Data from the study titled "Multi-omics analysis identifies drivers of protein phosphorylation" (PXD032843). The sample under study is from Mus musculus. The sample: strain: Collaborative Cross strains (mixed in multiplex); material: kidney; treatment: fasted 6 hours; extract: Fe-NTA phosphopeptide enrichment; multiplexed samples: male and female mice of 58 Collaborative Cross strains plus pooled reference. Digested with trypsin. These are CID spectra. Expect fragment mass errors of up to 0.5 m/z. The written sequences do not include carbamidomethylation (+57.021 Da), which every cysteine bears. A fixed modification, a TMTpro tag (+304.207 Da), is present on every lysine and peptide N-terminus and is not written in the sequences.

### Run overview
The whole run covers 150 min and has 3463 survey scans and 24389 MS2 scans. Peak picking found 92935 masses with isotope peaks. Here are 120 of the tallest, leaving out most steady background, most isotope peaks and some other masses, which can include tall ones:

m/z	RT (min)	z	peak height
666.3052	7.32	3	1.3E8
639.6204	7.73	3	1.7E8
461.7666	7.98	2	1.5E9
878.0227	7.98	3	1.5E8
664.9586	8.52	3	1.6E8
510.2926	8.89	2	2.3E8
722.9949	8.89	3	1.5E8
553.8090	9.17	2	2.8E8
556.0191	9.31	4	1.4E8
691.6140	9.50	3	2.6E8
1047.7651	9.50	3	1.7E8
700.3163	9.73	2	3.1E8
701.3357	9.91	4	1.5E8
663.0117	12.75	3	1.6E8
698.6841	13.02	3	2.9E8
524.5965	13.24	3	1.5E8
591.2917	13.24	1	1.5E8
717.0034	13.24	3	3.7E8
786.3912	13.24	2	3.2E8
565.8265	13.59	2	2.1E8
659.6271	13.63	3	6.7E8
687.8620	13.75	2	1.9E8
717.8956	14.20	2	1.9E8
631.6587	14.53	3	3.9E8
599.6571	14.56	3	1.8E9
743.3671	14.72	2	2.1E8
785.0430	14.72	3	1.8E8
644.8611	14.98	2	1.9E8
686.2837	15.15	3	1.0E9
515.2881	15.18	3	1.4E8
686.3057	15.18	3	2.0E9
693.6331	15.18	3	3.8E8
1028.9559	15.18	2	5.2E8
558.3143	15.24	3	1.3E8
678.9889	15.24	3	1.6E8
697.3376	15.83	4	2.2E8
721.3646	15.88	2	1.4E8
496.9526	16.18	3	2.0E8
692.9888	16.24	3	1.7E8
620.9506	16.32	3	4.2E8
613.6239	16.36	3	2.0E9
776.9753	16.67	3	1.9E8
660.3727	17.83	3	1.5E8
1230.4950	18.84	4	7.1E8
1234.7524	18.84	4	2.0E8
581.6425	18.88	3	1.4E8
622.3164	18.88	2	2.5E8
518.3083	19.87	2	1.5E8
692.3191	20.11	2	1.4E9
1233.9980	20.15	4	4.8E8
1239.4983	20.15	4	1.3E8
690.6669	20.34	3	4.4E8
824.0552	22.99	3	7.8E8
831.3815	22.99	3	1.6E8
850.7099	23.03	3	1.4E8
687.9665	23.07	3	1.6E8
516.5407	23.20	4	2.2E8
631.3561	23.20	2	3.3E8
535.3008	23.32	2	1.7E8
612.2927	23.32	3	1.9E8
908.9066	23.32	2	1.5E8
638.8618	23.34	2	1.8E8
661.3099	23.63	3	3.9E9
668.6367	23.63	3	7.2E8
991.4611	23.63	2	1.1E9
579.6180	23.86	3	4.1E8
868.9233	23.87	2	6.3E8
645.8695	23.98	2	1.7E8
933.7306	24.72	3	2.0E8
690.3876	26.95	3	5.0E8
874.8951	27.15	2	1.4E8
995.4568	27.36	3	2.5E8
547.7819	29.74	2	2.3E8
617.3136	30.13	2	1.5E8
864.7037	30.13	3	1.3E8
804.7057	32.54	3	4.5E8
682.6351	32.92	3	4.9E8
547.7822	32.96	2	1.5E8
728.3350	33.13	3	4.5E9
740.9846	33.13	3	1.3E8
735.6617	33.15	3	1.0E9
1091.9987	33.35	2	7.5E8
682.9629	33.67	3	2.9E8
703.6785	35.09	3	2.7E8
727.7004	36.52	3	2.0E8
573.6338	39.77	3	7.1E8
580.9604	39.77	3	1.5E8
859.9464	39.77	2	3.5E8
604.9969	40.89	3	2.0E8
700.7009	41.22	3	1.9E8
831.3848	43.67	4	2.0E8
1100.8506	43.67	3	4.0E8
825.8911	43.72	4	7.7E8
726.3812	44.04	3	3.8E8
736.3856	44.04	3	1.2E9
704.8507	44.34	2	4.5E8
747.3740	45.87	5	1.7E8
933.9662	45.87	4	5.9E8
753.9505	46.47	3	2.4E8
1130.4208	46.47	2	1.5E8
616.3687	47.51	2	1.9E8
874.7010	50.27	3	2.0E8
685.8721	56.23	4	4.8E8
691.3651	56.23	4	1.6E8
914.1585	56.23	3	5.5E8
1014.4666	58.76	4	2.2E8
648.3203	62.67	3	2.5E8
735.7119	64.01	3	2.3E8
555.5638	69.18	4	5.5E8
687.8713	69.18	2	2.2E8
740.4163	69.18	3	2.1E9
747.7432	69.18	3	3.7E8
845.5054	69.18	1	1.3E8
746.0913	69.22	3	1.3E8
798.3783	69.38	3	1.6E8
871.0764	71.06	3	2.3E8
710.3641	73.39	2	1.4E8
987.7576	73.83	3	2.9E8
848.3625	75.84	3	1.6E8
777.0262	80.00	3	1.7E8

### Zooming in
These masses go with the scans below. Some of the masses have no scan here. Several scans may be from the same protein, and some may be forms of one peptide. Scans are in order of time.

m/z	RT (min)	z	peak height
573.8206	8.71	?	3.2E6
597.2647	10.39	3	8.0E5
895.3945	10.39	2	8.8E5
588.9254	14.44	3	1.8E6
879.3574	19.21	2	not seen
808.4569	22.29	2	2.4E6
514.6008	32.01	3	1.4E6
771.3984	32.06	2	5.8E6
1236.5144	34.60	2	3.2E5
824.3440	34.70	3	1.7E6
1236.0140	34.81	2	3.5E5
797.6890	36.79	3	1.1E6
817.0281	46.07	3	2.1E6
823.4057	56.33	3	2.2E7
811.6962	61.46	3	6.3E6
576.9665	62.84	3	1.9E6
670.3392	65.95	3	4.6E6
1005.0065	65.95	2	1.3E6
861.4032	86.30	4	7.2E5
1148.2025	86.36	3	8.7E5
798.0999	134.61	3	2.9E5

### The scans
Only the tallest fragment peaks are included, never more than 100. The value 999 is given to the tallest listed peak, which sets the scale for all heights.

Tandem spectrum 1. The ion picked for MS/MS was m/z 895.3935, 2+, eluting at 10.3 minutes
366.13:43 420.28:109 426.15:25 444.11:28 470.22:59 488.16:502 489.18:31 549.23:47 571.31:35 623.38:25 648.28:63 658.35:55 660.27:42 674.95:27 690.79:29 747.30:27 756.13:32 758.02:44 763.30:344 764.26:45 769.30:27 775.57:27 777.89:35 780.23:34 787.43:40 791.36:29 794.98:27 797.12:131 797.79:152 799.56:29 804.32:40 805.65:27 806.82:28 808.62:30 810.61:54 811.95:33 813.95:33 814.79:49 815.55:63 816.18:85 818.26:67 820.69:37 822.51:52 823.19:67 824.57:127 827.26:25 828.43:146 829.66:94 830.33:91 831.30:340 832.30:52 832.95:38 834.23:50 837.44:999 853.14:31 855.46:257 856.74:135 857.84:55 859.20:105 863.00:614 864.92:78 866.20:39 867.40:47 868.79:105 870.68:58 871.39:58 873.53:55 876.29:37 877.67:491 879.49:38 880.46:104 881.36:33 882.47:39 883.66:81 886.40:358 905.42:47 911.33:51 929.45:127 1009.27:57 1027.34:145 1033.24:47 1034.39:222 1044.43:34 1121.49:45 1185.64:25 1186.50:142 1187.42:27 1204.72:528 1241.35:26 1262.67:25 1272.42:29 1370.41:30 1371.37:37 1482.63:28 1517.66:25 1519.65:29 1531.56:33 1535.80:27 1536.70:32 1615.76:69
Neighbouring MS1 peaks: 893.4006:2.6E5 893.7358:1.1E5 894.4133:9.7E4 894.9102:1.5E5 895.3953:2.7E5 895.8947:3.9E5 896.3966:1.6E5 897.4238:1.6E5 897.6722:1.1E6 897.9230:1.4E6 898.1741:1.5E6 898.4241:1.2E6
Putative IDs: {"DEVDAAEST[+79.9663]PTDR": "high, 95%"}
Protein: Band 4.1-like protein 3 (Epb41l3, Q9WV92)
Assignments: 488.16 -> y4, 756.13 -> y6, 1027.34 -> y9, 1241.35 -> y11, 1370.41 -> y12, 420.28 -> b1, 549.23 -> b2, 648.28 -> b3, 763.30 -> b4, 905.42 -> b6, 1034.39 -> b7, 1121.49 -> b8, 470.22 -> y4-H2O, 571.31 -> y5-H3PO4, 658.35 -> y6-H3PO4, 787.43 -> y7-H3PO4, 929.45 -> y9-H3PO4, 1009.27 -> y9-H2O, 1044.43 -> y10-H3PO4, 1272.42 -> y12-H3PO4, 1482.63 -> b11-H2O, 1517.66 -> b12-H3PO4, 886.40 -> p-H2O(2+), 489.18 -> y4 iso1, 764.26 -> b4 iso1

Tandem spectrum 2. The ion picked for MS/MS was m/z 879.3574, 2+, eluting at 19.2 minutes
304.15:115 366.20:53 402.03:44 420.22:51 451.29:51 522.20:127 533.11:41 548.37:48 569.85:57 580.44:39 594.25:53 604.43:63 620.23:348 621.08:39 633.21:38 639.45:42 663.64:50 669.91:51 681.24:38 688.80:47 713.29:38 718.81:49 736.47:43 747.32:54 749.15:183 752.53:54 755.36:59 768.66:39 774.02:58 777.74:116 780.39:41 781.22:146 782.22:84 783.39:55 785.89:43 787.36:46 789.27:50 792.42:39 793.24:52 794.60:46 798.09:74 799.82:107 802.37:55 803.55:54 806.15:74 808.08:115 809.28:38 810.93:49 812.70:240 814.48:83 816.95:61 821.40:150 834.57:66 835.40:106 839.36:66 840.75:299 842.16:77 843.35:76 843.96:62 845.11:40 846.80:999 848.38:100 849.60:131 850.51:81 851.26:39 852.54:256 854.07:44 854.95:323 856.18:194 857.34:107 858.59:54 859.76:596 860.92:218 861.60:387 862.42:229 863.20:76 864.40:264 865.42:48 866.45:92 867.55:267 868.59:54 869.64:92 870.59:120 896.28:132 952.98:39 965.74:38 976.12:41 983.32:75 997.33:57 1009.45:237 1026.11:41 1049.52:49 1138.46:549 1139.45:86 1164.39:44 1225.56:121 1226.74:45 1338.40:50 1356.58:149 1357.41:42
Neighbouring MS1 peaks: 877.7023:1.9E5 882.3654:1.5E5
Putative IDs: {"DSSSTNLESMDT[+79.9663]S": "moderate, 75%", "DSSSTNLESMDTS[+79.9663]": "very low, 25%"}
Protein: Cullin-associated NEDD8-dissociated protein 1 (Cand1, Q6ZQ38)
Assignments (best match): 402.03 -> y3, 533.11 -> y4, 620.23 -> y5, 749.15 -> y6, 1164.39 -> y10, 1338.40 -> y12, 420.22 -> b1, 594.25 -> b3, 681.24 -> b4, 896.28 -> b6, 1009.45 -> b7, 1138.46 -> b8, 1225.56 -> b9, 1356.58 -> b10, 304.15 -> y3-H3PO4, 522.20 -> y5-H3PO4, 870.59 -> p-H2O(2+), 621.08 -> y5 iso1, 1139.45 -> b8 iso1, 1226.74 -> b9 iso1, 1357.41 -> b10 iso1

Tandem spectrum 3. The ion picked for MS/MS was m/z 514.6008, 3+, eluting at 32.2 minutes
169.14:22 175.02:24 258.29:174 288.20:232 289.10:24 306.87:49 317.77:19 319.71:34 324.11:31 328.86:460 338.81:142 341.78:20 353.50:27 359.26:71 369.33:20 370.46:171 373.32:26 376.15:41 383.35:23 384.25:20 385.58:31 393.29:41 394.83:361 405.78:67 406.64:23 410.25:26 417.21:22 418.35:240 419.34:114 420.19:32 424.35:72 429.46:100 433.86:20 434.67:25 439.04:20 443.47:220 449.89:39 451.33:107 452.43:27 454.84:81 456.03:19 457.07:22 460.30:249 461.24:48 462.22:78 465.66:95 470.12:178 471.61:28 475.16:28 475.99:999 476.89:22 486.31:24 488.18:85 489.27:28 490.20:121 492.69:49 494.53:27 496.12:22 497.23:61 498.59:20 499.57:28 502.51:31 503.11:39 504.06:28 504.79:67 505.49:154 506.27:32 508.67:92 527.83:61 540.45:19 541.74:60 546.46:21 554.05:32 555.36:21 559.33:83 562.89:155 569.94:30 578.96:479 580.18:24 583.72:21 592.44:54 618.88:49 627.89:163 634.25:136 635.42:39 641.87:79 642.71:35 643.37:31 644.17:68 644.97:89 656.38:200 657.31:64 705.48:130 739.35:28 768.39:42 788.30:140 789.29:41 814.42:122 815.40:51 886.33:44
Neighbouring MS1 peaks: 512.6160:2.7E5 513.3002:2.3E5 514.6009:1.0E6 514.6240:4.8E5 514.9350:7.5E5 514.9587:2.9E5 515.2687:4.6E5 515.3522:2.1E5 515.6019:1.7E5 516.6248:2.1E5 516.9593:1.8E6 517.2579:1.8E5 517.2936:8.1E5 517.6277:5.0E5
Putative IDs: {"AEEAT[+79.9663]PVTALR": "very high, 99%"}
Protein: Band 4.1-like protein 3 (Epb41l3, Q9WV92)
Assignments: 288.20 -> y2, 359.26 -> y3, 460.30 -> y4, 559.33 -> y5, 656.38 -> y6, 328.86 -> y6(2+), 454.84 -> y8(2+), 505.49 -> b2, 634.25 -> b3, 705.48 -> b4, 886.33 -> b5, 627.89 -> b9(2+), 370.46 -> y7-H3PO4(2+), 394.83 -> b5-H3PO4(2+), 578.96 -> b9-H3PO4(2+), 508.67 -> p-H2O(3+), 461.24 -> y4 iso1, 657.31 -> y6 iso1

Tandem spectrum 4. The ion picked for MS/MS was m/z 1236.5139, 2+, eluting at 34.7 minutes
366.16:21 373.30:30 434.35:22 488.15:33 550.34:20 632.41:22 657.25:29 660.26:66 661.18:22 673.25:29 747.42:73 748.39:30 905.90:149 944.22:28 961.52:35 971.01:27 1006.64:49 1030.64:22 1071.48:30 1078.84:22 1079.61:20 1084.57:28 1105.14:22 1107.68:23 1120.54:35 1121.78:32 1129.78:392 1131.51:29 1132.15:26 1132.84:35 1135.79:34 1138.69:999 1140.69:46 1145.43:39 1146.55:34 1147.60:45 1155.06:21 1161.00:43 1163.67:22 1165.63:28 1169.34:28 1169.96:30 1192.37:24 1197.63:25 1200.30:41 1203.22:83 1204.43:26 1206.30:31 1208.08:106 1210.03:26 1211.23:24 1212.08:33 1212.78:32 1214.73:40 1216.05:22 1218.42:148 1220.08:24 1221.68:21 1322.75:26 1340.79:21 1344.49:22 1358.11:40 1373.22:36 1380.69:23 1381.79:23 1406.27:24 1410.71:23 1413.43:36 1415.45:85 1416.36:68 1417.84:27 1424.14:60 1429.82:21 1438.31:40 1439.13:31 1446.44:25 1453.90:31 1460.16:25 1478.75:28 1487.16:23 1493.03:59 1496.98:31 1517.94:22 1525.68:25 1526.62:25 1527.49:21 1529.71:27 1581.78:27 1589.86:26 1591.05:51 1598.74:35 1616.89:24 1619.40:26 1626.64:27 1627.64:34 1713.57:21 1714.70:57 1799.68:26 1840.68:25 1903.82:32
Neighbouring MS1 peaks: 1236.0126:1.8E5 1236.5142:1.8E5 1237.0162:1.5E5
Putative IDs: {"EVVDTLSNGS[+79.9663]ET[+79.9663]DGDDTPR picked at isotope +1": "very low, 35%", "EVVDTLS[+79.9663]NGSET[+79.9663]DGDDTPR picked at isotope +1": "very low, 30%", "EVVDTLS[+79.9663]NGS[+79.9663]ETDGDDTPR picked at isotope +1": "very low, 10%"}
Protein: Trafficking protein particle complex subunit 12 (Trappc12, Q8K2L8), if the peptide is right
Assignments (best match): 373.30 -> y3, 488.15 -> y4, 660.26 -> y6, 434.35 -> b1, 632.41 -> b3, 747.42 -> b4, 961.52 -> b6, 1525.68 -> y14-H3PO4, 1626.64 -> y15-H3PO4, 1840.68 -> y17-H3PO4, 1030.64 -> b7-H2O, 1417.84 -> b11-H3PO4, 1598.74 -> b12-H3PO4, 661.18 -> y6 iso1, 748.39 -> b4 iso1, 1526.62 -> y14-H3PO4 iso1, 1627.64 -> y15-H3PO4 iso1

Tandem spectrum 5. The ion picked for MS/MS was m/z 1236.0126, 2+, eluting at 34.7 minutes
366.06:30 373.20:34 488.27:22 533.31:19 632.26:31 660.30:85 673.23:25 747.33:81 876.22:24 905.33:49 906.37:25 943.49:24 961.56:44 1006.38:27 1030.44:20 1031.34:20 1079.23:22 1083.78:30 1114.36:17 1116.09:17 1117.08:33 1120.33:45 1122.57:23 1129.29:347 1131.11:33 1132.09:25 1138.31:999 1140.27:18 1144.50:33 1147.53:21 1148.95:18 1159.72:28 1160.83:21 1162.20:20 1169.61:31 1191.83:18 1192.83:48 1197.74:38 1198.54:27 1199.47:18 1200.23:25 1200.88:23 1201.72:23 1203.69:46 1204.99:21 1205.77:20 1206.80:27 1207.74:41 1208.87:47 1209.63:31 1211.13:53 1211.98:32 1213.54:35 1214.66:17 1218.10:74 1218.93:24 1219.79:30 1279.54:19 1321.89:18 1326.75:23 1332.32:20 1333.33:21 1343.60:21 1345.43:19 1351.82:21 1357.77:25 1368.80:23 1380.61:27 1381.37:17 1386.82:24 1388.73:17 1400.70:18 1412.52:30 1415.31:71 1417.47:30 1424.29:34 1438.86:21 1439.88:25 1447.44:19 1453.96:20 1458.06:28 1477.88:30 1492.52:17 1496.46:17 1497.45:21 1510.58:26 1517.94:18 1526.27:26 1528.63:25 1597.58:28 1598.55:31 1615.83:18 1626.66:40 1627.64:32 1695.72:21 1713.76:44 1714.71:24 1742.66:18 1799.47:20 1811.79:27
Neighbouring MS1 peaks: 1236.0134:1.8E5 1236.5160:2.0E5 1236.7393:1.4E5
Putative IDs: {"EVVDTLS[+79.9663]NGS[+79.9663]ETDGDDTPR": "moderate, 70%", "EVVDTLS[+79.9663]NGSET[+79.9663]DGDDTPR": "very low, 15%", "EVVDTLSNGS[+79.9663]ET[+79.9663]DGDDTPR": "very low, 10%"}
Protein: Trafficking protein particle complex subunit 12 (Trappc12, Q8K2L8)
Assignments (best match): 373.20 -> y3, 488.27 -> y4, 660.30 -> y6, 876.22 -> y8, 1343.60 -> y12, 1510.58 -> y13, 632.26 -> b3, 747.33 -> b4, 961.56 -> b6, 1811.79 -> b13, 1412.52 -> y13-H3PO4, 1626.66 -> y15-H3PO4, 943.49 -> b6-H2O, 1030.44 -> b7-H3PO4, 1144.50 -> b8-H3PO4, 1201.72 -> b9-H3PO4, 1368.80 -> b10-H3PO4, 1598.55 -> b12-H3PO4, 1713.76 -> b13-H3PO4, 1627.64 -> y15-H3PO4 iso1, 1714.71 -> b13-H3PO4 iso1

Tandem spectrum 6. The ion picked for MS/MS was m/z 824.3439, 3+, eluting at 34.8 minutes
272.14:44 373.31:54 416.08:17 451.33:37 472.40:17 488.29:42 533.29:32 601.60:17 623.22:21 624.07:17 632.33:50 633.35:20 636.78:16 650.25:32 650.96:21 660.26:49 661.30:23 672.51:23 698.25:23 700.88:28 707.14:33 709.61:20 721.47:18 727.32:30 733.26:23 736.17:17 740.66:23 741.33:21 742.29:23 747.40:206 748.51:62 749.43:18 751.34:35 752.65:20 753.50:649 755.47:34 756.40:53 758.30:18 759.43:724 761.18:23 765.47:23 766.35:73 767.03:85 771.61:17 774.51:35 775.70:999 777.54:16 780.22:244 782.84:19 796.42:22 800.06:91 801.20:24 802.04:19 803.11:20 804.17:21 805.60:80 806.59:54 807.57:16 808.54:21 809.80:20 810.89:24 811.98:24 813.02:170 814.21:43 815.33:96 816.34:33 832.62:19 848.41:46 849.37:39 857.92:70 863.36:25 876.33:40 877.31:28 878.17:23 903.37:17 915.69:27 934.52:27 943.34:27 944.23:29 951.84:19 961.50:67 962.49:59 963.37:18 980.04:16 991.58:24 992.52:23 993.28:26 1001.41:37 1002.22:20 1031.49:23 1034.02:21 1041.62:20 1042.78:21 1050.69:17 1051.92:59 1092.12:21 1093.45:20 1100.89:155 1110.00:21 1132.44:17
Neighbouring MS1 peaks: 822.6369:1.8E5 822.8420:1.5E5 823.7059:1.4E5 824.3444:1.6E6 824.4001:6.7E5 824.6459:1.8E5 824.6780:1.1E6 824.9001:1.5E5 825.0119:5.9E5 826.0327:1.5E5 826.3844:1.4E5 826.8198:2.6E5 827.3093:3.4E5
Putative IDs: {"EVVDTLS[+79.9663]NGS[+79.9663]ETDGDDTPR": "high, 95%"}
Protein: Trafficking protein particle complex subunit 12 (Trappc12, Q8K2L8)
Assignments: 272.14 -> y2, 488.29 -> y4, 660.26 -> y6, 876.33 -> y8, 533.29 -> b2, 632.33 -> b3, 747.40 -> b4, 848.41 -> b5, 961.50 -> b6, 1100.89 -> b17(2+), 623.22 -> y12-H3PO4(2+), 800.06 -> b12-H3PO4(2+), 633.35 -> b3 iso1, 661.30 -> y6 iso1, 748.51 -> b4 iso1, 877.31 -> y8 iso1

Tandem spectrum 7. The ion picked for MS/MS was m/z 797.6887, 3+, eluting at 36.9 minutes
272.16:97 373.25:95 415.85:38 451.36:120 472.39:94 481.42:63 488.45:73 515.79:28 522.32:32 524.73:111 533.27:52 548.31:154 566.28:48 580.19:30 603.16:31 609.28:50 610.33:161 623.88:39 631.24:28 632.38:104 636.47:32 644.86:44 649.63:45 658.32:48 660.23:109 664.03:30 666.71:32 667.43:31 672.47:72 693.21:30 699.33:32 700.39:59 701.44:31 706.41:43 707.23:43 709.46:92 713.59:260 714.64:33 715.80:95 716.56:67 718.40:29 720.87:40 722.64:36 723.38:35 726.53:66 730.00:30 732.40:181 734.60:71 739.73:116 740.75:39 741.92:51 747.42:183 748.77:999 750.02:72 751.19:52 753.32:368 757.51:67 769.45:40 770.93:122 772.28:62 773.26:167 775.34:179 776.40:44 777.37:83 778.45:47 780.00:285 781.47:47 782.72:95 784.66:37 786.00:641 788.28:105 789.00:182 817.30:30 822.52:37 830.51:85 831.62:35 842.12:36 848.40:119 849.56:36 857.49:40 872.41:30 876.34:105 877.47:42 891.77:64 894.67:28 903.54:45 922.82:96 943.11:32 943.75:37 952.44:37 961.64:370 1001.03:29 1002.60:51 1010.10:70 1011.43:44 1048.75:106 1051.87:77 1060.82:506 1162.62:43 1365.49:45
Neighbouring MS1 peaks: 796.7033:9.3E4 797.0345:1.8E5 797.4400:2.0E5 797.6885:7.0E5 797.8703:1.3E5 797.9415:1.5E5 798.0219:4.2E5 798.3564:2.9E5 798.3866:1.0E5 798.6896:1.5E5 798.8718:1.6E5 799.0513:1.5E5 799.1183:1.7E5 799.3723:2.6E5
Compared with scan 6, this peptide measures about 79.97 Da lighter. Recurring here: that scan's b2, b3, b4, b5, b6, y2, y6 and y8. Moved by the same mass, divided by the ion's charge: that scan's b17(2+) to 1060.82.
Putative IDs: {"EVVDTLSNGS[+79.9663]ETDGDDTPR": "very high, 98%"}
Protein: Trafficking protein particle complex subunit 12 (Trappc12, Q8K2L8)
Assignments: 272.16 -> y2, 373.25 -> y3, 603.16 -> y5, 660.23 -> y6, 775.34 -> y7, 876.34 -> y8, 715.80 -> y13(2+), 772.28 -> y14(2+), 533.27 -> b2, 632.38 -> b3, 747.42 -> b4, 848.40 -> b5, 961.64 -> b6, 1162.62 -> b8, 610.33 -> b9(2+), 952.44 -> b15(2+), 1060.82 -> b17(2+), 566.28 -> y11-H3PO4(2+), 666.71 -> y13-H3PO4(2+), 723.38 -> y14-H3PO4(2+), 830.51 -> b5-H2O, 644.86 -> b10-H3PO4(2+), 709.46 -> b11-H3PO4(2+), 903.54 -> b15-H3PO4(2+), 1011.43 -> b17-H3PO4(2+), 776.40 -> y7 iso1, 831.62 -> b5-H2O iso1, 849.56 -> b5 iso1, 877.47 -> y8 iso1

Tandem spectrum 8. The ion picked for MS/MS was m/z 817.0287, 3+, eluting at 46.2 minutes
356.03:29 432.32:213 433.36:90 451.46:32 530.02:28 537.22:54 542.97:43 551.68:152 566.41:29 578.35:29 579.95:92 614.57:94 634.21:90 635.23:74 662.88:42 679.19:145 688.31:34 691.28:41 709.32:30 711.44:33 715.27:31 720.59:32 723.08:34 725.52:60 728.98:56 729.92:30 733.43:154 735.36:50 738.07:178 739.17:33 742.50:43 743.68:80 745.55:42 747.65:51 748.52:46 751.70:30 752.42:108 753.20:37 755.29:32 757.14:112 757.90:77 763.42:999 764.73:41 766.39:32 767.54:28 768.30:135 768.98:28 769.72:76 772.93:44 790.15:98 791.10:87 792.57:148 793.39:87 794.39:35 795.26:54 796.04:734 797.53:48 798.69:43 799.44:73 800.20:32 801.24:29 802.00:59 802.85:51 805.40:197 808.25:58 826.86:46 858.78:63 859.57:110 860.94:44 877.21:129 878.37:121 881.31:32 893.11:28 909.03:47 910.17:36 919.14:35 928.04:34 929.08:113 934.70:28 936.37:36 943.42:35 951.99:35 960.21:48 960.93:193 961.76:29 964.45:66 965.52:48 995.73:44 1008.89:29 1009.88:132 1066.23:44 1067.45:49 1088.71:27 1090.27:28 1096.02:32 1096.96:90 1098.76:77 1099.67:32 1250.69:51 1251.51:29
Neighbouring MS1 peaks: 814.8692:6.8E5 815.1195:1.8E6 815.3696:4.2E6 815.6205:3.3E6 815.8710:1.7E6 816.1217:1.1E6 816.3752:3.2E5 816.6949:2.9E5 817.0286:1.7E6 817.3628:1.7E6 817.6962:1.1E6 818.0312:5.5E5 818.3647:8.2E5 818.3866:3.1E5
Putative IDs: {"ICIGESHGS[+79.9663]EM[+15.9949]DVSDLGSR": "very high, 98%"}
Protein: Single Ig IL-1-related receptor (Sigirr, Q9JLZ8)
Assignments: 432.32 -> y4, 634.21 -> y6, 733.43 -> y7, 743.68 -> y13(2+), 578.35 -> b2, 877.21 -> b5, 964.45 -> b6, 551.68 -> b7(2+), 579.95 -> b8(2+), 1009.88 -> b15(2+), 738.07 -> y14-H3PO4(2+), 614.57 -> b9-H3PO4(2+), 679.19 -> b10-H3PO4(2+), 752.42 -> b11-H3PO4(2+), 792.57 -> b11-H2O(2+), 965.52 -> b6 iso1

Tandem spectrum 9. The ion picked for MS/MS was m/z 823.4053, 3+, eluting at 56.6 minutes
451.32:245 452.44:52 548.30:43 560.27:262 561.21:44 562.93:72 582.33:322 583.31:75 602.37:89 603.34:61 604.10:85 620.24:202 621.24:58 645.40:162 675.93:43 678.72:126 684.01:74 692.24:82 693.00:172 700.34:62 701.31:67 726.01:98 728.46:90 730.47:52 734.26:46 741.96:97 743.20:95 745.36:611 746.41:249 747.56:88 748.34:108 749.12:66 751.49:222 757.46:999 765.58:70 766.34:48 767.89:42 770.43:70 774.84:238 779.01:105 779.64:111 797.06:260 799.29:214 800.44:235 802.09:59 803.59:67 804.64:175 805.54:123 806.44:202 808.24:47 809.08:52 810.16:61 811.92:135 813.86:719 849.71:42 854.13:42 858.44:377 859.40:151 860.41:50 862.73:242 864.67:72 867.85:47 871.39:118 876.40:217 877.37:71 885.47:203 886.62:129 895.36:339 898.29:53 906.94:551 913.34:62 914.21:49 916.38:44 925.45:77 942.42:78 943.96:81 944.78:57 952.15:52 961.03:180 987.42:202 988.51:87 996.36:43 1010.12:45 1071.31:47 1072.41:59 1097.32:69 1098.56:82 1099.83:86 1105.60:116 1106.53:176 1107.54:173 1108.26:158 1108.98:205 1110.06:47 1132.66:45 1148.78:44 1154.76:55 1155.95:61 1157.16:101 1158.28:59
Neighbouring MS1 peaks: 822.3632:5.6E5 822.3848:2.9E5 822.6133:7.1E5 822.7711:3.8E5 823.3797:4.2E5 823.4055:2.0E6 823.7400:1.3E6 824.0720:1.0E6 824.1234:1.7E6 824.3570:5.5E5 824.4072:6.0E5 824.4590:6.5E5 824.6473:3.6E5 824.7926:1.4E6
Putative IDs: {"SLDGASVS[+79.9663]ENHEIYMK": "low, 45%", "SLDGAS[+79.9663]VSENHEIYMK": "very low, 25%", "S[+79.9663]LDGASVSENHEIYMK": "very low, 25%"}
Protein: Band 4.1-like protein 3 (Epb41l3, Q9WV92)
Assignments (best match): 451.32 -> y1, 582.33 -> y2, 745.36 -> y3, 858.44 -> y4, 987.42 -> y5, 620.24 -> b3, 748.34 -> b5, 943.96 -> b14(2+), 1106.53 -> y6-H2O, 811.92 -> y11-H3PO4(2+), 813.86 -> b13-H3PO4(2+), 895.36 -> b14-H3PO4(2+), 452.44 -> y1 iso1, 583.31 -> y2 iso1, 621.24 -> b3 iso1, 746.41 -> y3 iso1, 859.40 -> y4 iso1, 988.51 -> y5 iso1

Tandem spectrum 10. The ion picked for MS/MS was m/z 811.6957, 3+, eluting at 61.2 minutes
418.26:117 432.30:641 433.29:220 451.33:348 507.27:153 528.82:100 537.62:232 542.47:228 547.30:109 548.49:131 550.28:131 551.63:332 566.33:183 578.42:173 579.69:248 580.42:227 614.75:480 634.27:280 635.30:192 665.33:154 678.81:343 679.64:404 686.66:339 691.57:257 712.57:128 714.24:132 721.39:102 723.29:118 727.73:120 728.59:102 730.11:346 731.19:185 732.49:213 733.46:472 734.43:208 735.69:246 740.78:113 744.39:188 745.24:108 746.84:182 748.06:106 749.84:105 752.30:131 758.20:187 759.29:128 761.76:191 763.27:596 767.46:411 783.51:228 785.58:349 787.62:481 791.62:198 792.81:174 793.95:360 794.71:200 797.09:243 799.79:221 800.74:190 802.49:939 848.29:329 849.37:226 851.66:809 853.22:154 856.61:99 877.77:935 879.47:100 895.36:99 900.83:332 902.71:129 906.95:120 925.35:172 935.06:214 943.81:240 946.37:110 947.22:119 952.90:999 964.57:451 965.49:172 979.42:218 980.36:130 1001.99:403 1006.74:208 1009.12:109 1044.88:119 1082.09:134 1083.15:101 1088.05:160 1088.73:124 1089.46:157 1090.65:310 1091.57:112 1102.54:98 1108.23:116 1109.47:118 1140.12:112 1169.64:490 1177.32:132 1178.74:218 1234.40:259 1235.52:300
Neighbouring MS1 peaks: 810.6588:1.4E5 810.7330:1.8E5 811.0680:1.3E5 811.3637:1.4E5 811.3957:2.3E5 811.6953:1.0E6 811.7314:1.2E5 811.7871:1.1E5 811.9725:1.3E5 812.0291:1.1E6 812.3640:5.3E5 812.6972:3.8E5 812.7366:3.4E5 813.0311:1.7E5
Relative to scan 8, the neutral mass is about 16.00 Da lighter. The peaks in common include scan 8's b2, b6, b7(2+), y4, y6 and y7.
Putative IDs: {"ICIGESHGS[+79.9663]EMDVSDLGSR": "very high, 98%"}
Protein: Single Ig IL-1-related receptor (Sigirr, Q9JLZ8)
Assignments: 432.30 -> y4, 547.30 -> y5, 634.27 -> y6, 733.46 -> y7, 979.42 -> y9, 418.26 -> b1, 578.42 -> b2, 964.57 -> b6, 551.63 -> b7(2+), 900.83 -> b13(2+), 730.11 -> y14-H3PO4(2+), 678.81 -> b10-H3PO4(2+), 744.39 -> b11-H3PO4(2+), 851.66 -> b13-H3PO4(2+), 433.29 -> y4 iso1, 734.43 -> y7 iso1, 965.49 -> b6 iso1, 980.36 -> y9 iso1

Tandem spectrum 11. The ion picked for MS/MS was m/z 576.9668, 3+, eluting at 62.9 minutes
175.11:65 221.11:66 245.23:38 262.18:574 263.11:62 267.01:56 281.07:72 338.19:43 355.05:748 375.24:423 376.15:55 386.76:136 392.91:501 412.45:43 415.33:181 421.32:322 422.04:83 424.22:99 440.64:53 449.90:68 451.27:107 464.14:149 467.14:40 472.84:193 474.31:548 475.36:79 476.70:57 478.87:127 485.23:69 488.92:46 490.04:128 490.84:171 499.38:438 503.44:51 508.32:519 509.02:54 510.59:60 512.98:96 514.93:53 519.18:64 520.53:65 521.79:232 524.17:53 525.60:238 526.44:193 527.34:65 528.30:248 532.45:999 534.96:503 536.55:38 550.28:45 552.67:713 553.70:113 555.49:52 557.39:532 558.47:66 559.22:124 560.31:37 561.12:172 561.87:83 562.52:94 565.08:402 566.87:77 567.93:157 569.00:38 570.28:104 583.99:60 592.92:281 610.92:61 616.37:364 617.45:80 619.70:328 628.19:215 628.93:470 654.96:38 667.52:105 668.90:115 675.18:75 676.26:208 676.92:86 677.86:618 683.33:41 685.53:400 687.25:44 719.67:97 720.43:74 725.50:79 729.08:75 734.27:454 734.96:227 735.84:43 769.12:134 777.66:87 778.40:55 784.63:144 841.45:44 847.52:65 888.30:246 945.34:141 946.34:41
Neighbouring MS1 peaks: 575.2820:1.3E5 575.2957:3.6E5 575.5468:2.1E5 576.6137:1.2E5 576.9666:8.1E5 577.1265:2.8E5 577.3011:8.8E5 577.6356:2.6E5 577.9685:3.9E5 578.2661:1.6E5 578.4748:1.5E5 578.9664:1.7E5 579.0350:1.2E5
Putative IDs: {"TS[+79.9663]SLDGPAAAVLSR": "low, 40%", "TSS[+79.9663]LDGPAAAVLSR": "very low, 35%", "T[+79.9663]SSLDGPAAAVLSR": "very low, 25%"}
Protein: Rho GTPase-activating protein 22 (Arhgap22, Q8BL80)
Assignments (best match): 175.11 -> y1, 262.18 -> y2, 375.24 -> y3, 474.31 -> y4, 616.37 -> y6, 392.91 -> y8(2+), 841.45 -> y9, 421.32 -> y9(2+), 478.87 -> y10(2+), 888.30 -> b5, 945.34 -> b6, 521.79 -> b7(2+), 557.39 -> b8(2+), 592.92 -> b9(2+), 677.86 -> b11(2+), 734.27 -> b12(2+), 528.30 -> y5-NH3, 847.52 -> b6-H3PO4, 472.84 -> b7-H3PO4(2+), 512.98 -> b7-H2O(2+), 508.32 -> b8-H3PO4(2+), 668.90 -> b11-H2O(2+), 685.53 -> b12-H3PO4(2+), 729.08 -> b13-H3PO4(2+), 769.12 -> b13-H2O(2+), 376.15 -> y3 iso1, 617.45 -> y6 iso1, 946.34 -> b6 iso1

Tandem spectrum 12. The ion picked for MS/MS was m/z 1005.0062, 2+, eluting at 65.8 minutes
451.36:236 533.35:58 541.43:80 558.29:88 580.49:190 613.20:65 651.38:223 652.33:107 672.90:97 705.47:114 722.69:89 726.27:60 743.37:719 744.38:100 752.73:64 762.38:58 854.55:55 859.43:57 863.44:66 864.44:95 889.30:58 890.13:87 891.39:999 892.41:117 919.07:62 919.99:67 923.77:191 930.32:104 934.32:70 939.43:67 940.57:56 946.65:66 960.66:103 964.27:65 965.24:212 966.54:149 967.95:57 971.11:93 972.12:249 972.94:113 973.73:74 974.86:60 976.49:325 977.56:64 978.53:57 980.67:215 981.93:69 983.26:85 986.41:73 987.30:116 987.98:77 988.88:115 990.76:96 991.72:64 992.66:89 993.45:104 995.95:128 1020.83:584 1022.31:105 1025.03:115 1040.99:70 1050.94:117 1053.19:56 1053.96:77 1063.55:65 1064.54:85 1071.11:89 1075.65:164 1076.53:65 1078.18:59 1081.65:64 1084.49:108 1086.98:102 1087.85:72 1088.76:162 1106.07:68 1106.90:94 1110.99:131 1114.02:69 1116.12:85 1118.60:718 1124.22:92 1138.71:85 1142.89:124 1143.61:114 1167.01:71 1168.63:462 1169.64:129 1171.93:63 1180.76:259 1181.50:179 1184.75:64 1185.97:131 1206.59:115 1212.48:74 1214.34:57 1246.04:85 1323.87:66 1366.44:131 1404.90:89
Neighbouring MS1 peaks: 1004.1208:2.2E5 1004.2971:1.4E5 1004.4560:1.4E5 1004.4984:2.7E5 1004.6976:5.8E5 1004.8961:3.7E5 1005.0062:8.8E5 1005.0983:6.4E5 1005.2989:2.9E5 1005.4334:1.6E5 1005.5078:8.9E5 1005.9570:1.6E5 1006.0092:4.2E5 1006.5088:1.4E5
Putative IDs: {"GPVFGEPPT[+79.9663]PLQETR": "very high, 98%"}
Protein: Single Ig IL-1-related receptor (Sigirr, Q9JLZ8)
Assignments: 533.35 -> y4, 743.37 -> y6, 1118.60 -> y9, 558.29 -> b3, 705.47 -> b4, 762.38 -> b5, 891.39 -> b6, 1206.59 -> y11-H3PO4, 1168.63 -> b9-H3PO4, 863.44 -> a6, 995.95 -> p-H2O(2+), 892.41 -> b6 iso1, 1169.64 -> b9-H3PO4 iso1

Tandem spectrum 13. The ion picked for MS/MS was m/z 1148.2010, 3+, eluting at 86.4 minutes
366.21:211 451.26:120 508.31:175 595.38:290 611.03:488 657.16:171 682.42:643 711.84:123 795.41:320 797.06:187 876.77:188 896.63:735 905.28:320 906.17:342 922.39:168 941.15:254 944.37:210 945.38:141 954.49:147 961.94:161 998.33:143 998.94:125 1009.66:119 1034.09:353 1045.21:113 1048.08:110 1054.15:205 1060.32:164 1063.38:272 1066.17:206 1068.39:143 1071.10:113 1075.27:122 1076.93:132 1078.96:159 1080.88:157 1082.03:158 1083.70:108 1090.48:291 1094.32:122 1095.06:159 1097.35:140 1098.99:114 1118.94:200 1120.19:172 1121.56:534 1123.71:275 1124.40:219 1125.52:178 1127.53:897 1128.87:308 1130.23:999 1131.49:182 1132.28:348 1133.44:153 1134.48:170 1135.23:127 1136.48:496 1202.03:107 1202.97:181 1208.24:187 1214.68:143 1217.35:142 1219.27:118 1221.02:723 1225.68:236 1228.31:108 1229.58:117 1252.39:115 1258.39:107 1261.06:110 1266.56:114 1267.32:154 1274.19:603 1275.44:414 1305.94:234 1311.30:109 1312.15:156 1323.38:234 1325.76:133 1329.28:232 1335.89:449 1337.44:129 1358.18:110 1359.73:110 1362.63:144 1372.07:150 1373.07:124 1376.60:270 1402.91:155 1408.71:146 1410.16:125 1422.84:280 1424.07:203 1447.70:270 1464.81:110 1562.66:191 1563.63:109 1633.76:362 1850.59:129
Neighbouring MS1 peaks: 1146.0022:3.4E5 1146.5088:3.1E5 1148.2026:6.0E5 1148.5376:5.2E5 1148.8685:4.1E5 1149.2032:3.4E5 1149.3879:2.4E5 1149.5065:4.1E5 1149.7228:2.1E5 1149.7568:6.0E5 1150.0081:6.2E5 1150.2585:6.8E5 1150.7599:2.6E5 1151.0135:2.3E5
Putative IDs: {"EEDMLS[+79.9663]GTEADAGCGLSDPNLTLSSGK": "high, 95%", "EEDMLSGT[+79.9663]EADAGCGLSDPNLTLSSGK": "very low, 5%"}
Protein: Leucine-rich repeat-containing protein 47 (Lrrc47, Q505F5)
Assignments (best match): 451.26 -> y1, 508.31 -> y2, 595.38 -> y3, 682.42 -> y4, 795.41 -> y5, 896.63 -> y6, 1009.66 -> y7, 1123.71 -> y8, 611.03 -> y9(2+), 1335.89 -> y10, 1422.84 -> y11, 941.15 -> y16(2+), 1034.09 -> y18(2+), 1261.06 -> y22(2+), 1376.60 -> b9, 1447.70 -> b10, 1562.66 -> b11, 1633.76 -> b12, 954.49 -> b15(2+), 1274.19 -> b21(2+), 1229.58 -> b8-H2O, 1464.81 -> b11-H3PO4, 961.94 -> b16-H3PO4(2+), 797.06 -> y13(2+) or b13-H3PO4(2+), 905.28 -> y15(2+) or b15-H3PO4(2+), 1563.63 -> b11 iso1

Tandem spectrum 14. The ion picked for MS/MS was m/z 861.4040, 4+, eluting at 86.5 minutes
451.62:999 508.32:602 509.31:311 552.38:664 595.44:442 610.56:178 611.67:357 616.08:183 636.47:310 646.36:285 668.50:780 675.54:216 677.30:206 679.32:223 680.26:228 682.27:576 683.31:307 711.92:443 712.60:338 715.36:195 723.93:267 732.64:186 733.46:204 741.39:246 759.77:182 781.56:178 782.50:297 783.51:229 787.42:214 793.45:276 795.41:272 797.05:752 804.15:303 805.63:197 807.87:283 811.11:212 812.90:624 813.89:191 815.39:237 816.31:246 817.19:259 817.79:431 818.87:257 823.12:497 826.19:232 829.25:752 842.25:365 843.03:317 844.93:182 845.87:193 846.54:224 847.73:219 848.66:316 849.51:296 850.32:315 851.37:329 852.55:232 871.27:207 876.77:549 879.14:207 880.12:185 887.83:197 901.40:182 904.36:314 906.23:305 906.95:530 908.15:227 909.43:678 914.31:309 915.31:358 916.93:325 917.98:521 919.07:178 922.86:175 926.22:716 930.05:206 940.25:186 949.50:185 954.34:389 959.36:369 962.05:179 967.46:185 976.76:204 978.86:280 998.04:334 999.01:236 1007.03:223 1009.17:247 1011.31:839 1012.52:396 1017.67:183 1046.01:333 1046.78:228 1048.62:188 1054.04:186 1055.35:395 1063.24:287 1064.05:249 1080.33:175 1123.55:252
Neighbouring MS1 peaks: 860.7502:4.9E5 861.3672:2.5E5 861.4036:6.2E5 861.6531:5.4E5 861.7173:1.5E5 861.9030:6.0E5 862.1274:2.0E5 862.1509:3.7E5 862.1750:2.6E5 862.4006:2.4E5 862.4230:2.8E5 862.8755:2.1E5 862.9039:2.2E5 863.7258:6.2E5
The same neutral mass as scan 13, in a different charge state and at about the same time. Recurring here: scan 13's b15(2+), y2, y3, y4, y5 and y8.
Putative IDs: {"EEDMLS[+79.9663]GTEADAGCGLSDPNLTLSSGK": "moderate, 70%", "EEDMLSGT[+79.9663]EADAGCGLSDPNLTLSSGK": "very low, 25%"}
Protein: Leucine-rich repeat-containing protein 47 (Lrrc47, Q505F5)
Assignments (best match): 508.32 -> y2, 595.44 -> y3, 682.27 -> y4, 795.41 -> y5, 1123.55 -> y8, 845.87 -> b13(2+), 926.22 -> b14(2+), 954.34 -> b15(2+), 1011.31 -> b16(2+), 962.05 -> b16-H3PO4(2+), 1063.24 -> b18-H3PO4(2+), 797.05 -> y13(2+) or b13-H3PO4(2+), 683.31 -> y4 iso1

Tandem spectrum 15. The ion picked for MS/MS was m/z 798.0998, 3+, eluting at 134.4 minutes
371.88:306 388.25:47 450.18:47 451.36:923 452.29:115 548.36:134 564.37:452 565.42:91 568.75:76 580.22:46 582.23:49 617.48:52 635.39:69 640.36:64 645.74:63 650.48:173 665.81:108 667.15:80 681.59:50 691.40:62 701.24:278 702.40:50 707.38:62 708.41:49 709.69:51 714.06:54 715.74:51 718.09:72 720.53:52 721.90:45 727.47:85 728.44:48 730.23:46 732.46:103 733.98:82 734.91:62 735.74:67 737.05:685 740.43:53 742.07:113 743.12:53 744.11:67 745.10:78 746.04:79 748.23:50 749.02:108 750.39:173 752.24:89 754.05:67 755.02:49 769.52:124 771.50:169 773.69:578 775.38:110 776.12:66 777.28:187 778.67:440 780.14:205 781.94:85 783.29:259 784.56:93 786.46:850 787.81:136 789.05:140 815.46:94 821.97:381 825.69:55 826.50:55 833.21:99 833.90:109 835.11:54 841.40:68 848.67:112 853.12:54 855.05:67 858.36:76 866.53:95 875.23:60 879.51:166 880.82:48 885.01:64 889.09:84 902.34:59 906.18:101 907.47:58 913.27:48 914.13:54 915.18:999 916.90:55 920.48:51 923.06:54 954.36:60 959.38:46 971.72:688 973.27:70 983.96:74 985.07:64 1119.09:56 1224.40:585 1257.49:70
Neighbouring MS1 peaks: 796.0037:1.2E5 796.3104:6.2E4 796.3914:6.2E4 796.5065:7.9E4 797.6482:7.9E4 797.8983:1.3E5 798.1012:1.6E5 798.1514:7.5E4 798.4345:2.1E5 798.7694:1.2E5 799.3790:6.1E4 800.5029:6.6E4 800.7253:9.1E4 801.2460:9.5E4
Putative IDs: {"VLS[+79.9663]TSTDLEAAVADALK": "low, 45%", "VLSTS[+79.9663]TDLEAAVADALK": "very low, 20%", "VLST[+79.9663]STDLEAAVADALK": "very low, 15%", "VLSTST[+79.9663]DLEAAVADALK": "very low, 15%"}
Protein: CLIP-associating protein 1 (Clasp1, Q80TV8)
Assignments (best match): 451.36 -> y1, 564.37 -> y2, 635.39 -> y3, 750.39 -> y4, 920.48 -> y6, 855.05 -> y14(2+), 665.81 -> b9(2+), 737.05 -> b11(2+), 786.46 -> b12(2+), 821.97 -> b13(2+), 879.51 -> b14(2+), 915.18 -> b15(2+), 971.72 -> b16(2+), 732.46 -> y4-H2O, 906.18 -> b15-H2O(2+), 452.29 -> y1 iso1, 565.42 -> y2 iso1

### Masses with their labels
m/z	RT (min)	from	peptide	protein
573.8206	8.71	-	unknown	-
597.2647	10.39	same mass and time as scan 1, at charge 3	DEVDAAEST[+79.9663]PTDR	Epb41l3
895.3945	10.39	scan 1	DEVDAAEST[+79.9663]PTDR	Epb41l3
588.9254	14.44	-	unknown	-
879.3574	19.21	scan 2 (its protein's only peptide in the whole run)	DSSSTNLESMDT[+79.9663]S (site uncertain)	Cand1 (rests on one peptide)
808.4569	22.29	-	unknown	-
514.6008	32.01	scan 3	AEEAT[+79.9663]PVTALR	Epb41l3
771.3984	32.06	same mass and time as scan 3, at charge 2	AEEAT[+79.9663]PVTALR	Epb41l3
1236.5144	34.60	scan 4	EVVDTLSNGS[+79.9663]ET[+79.9663]DGDDTPR picked at isotope +1 (only a guess)	Trappc12, if the peptide is right
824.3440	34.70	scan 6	EVVDTLS[+79.9663]NGS[+79.9663]ETDGDDTPR	Trappc12
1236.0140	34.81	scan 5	EVVDTLS[+79.9663]NGS[+79.9663]ETDGDDTPR (site uncertain)	Trappc12
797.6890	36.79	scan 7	EVVDTLSNGS[+79.9663]ETDGDDTPR	Trappc12
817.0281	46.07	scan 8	ICIGESHGS[+79.9663]EM[+15.9949]DVSDLGSR	Sigirr
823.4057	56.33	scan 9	SLDGASVS[+79.9663]ENHEIYMK (site uncertain)	Epb41l3
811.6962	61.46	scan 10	ICIGESHGS[+79.9663]EMDVSDLGSR	Sigirr
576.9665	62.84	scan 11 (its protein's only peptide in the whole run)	TS[+79.9663]SLDGPAAAVLSR (site uncertain)	Arhgap22 (rests on one peptide)
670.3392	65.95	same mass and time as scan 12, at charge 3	GPVFGEPPT[+79.9663]PLQETR	Sigirr
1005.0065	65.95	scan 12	GPVFGEPPT[+79.9663]PLQETR	Sigirr
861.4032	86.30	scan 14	EEDMLS[+79.9663]GTEADAGCGLSDPNLTLSSGK (site uncertain)	Lrrc47
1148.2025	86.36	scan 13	EEDMLS[+79.9663]GTEADAGCGLSDPNLTLSSGK (site uncertain)	Lrrc47
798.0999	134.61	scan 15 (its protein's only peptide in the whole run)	VLS[+79.9663]TSTDLEAAVADALK (site uncertain)	Clasp1 (rests on one peptide)

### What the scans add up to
- Scans 1, 3 and 9: 3 peptides of Band 4.1-like protein 3 (Epb41l3, Q9WV92). These scans cover residues 451-466, 514-524 and 717-729 of its 929 residues.
- Scans 8, 10 and 12: 2 peptides of Single Ig IL-1-related receptor (Sigirr, Q9JLZ8). These scans cover residues 359-392 of its 409 residues.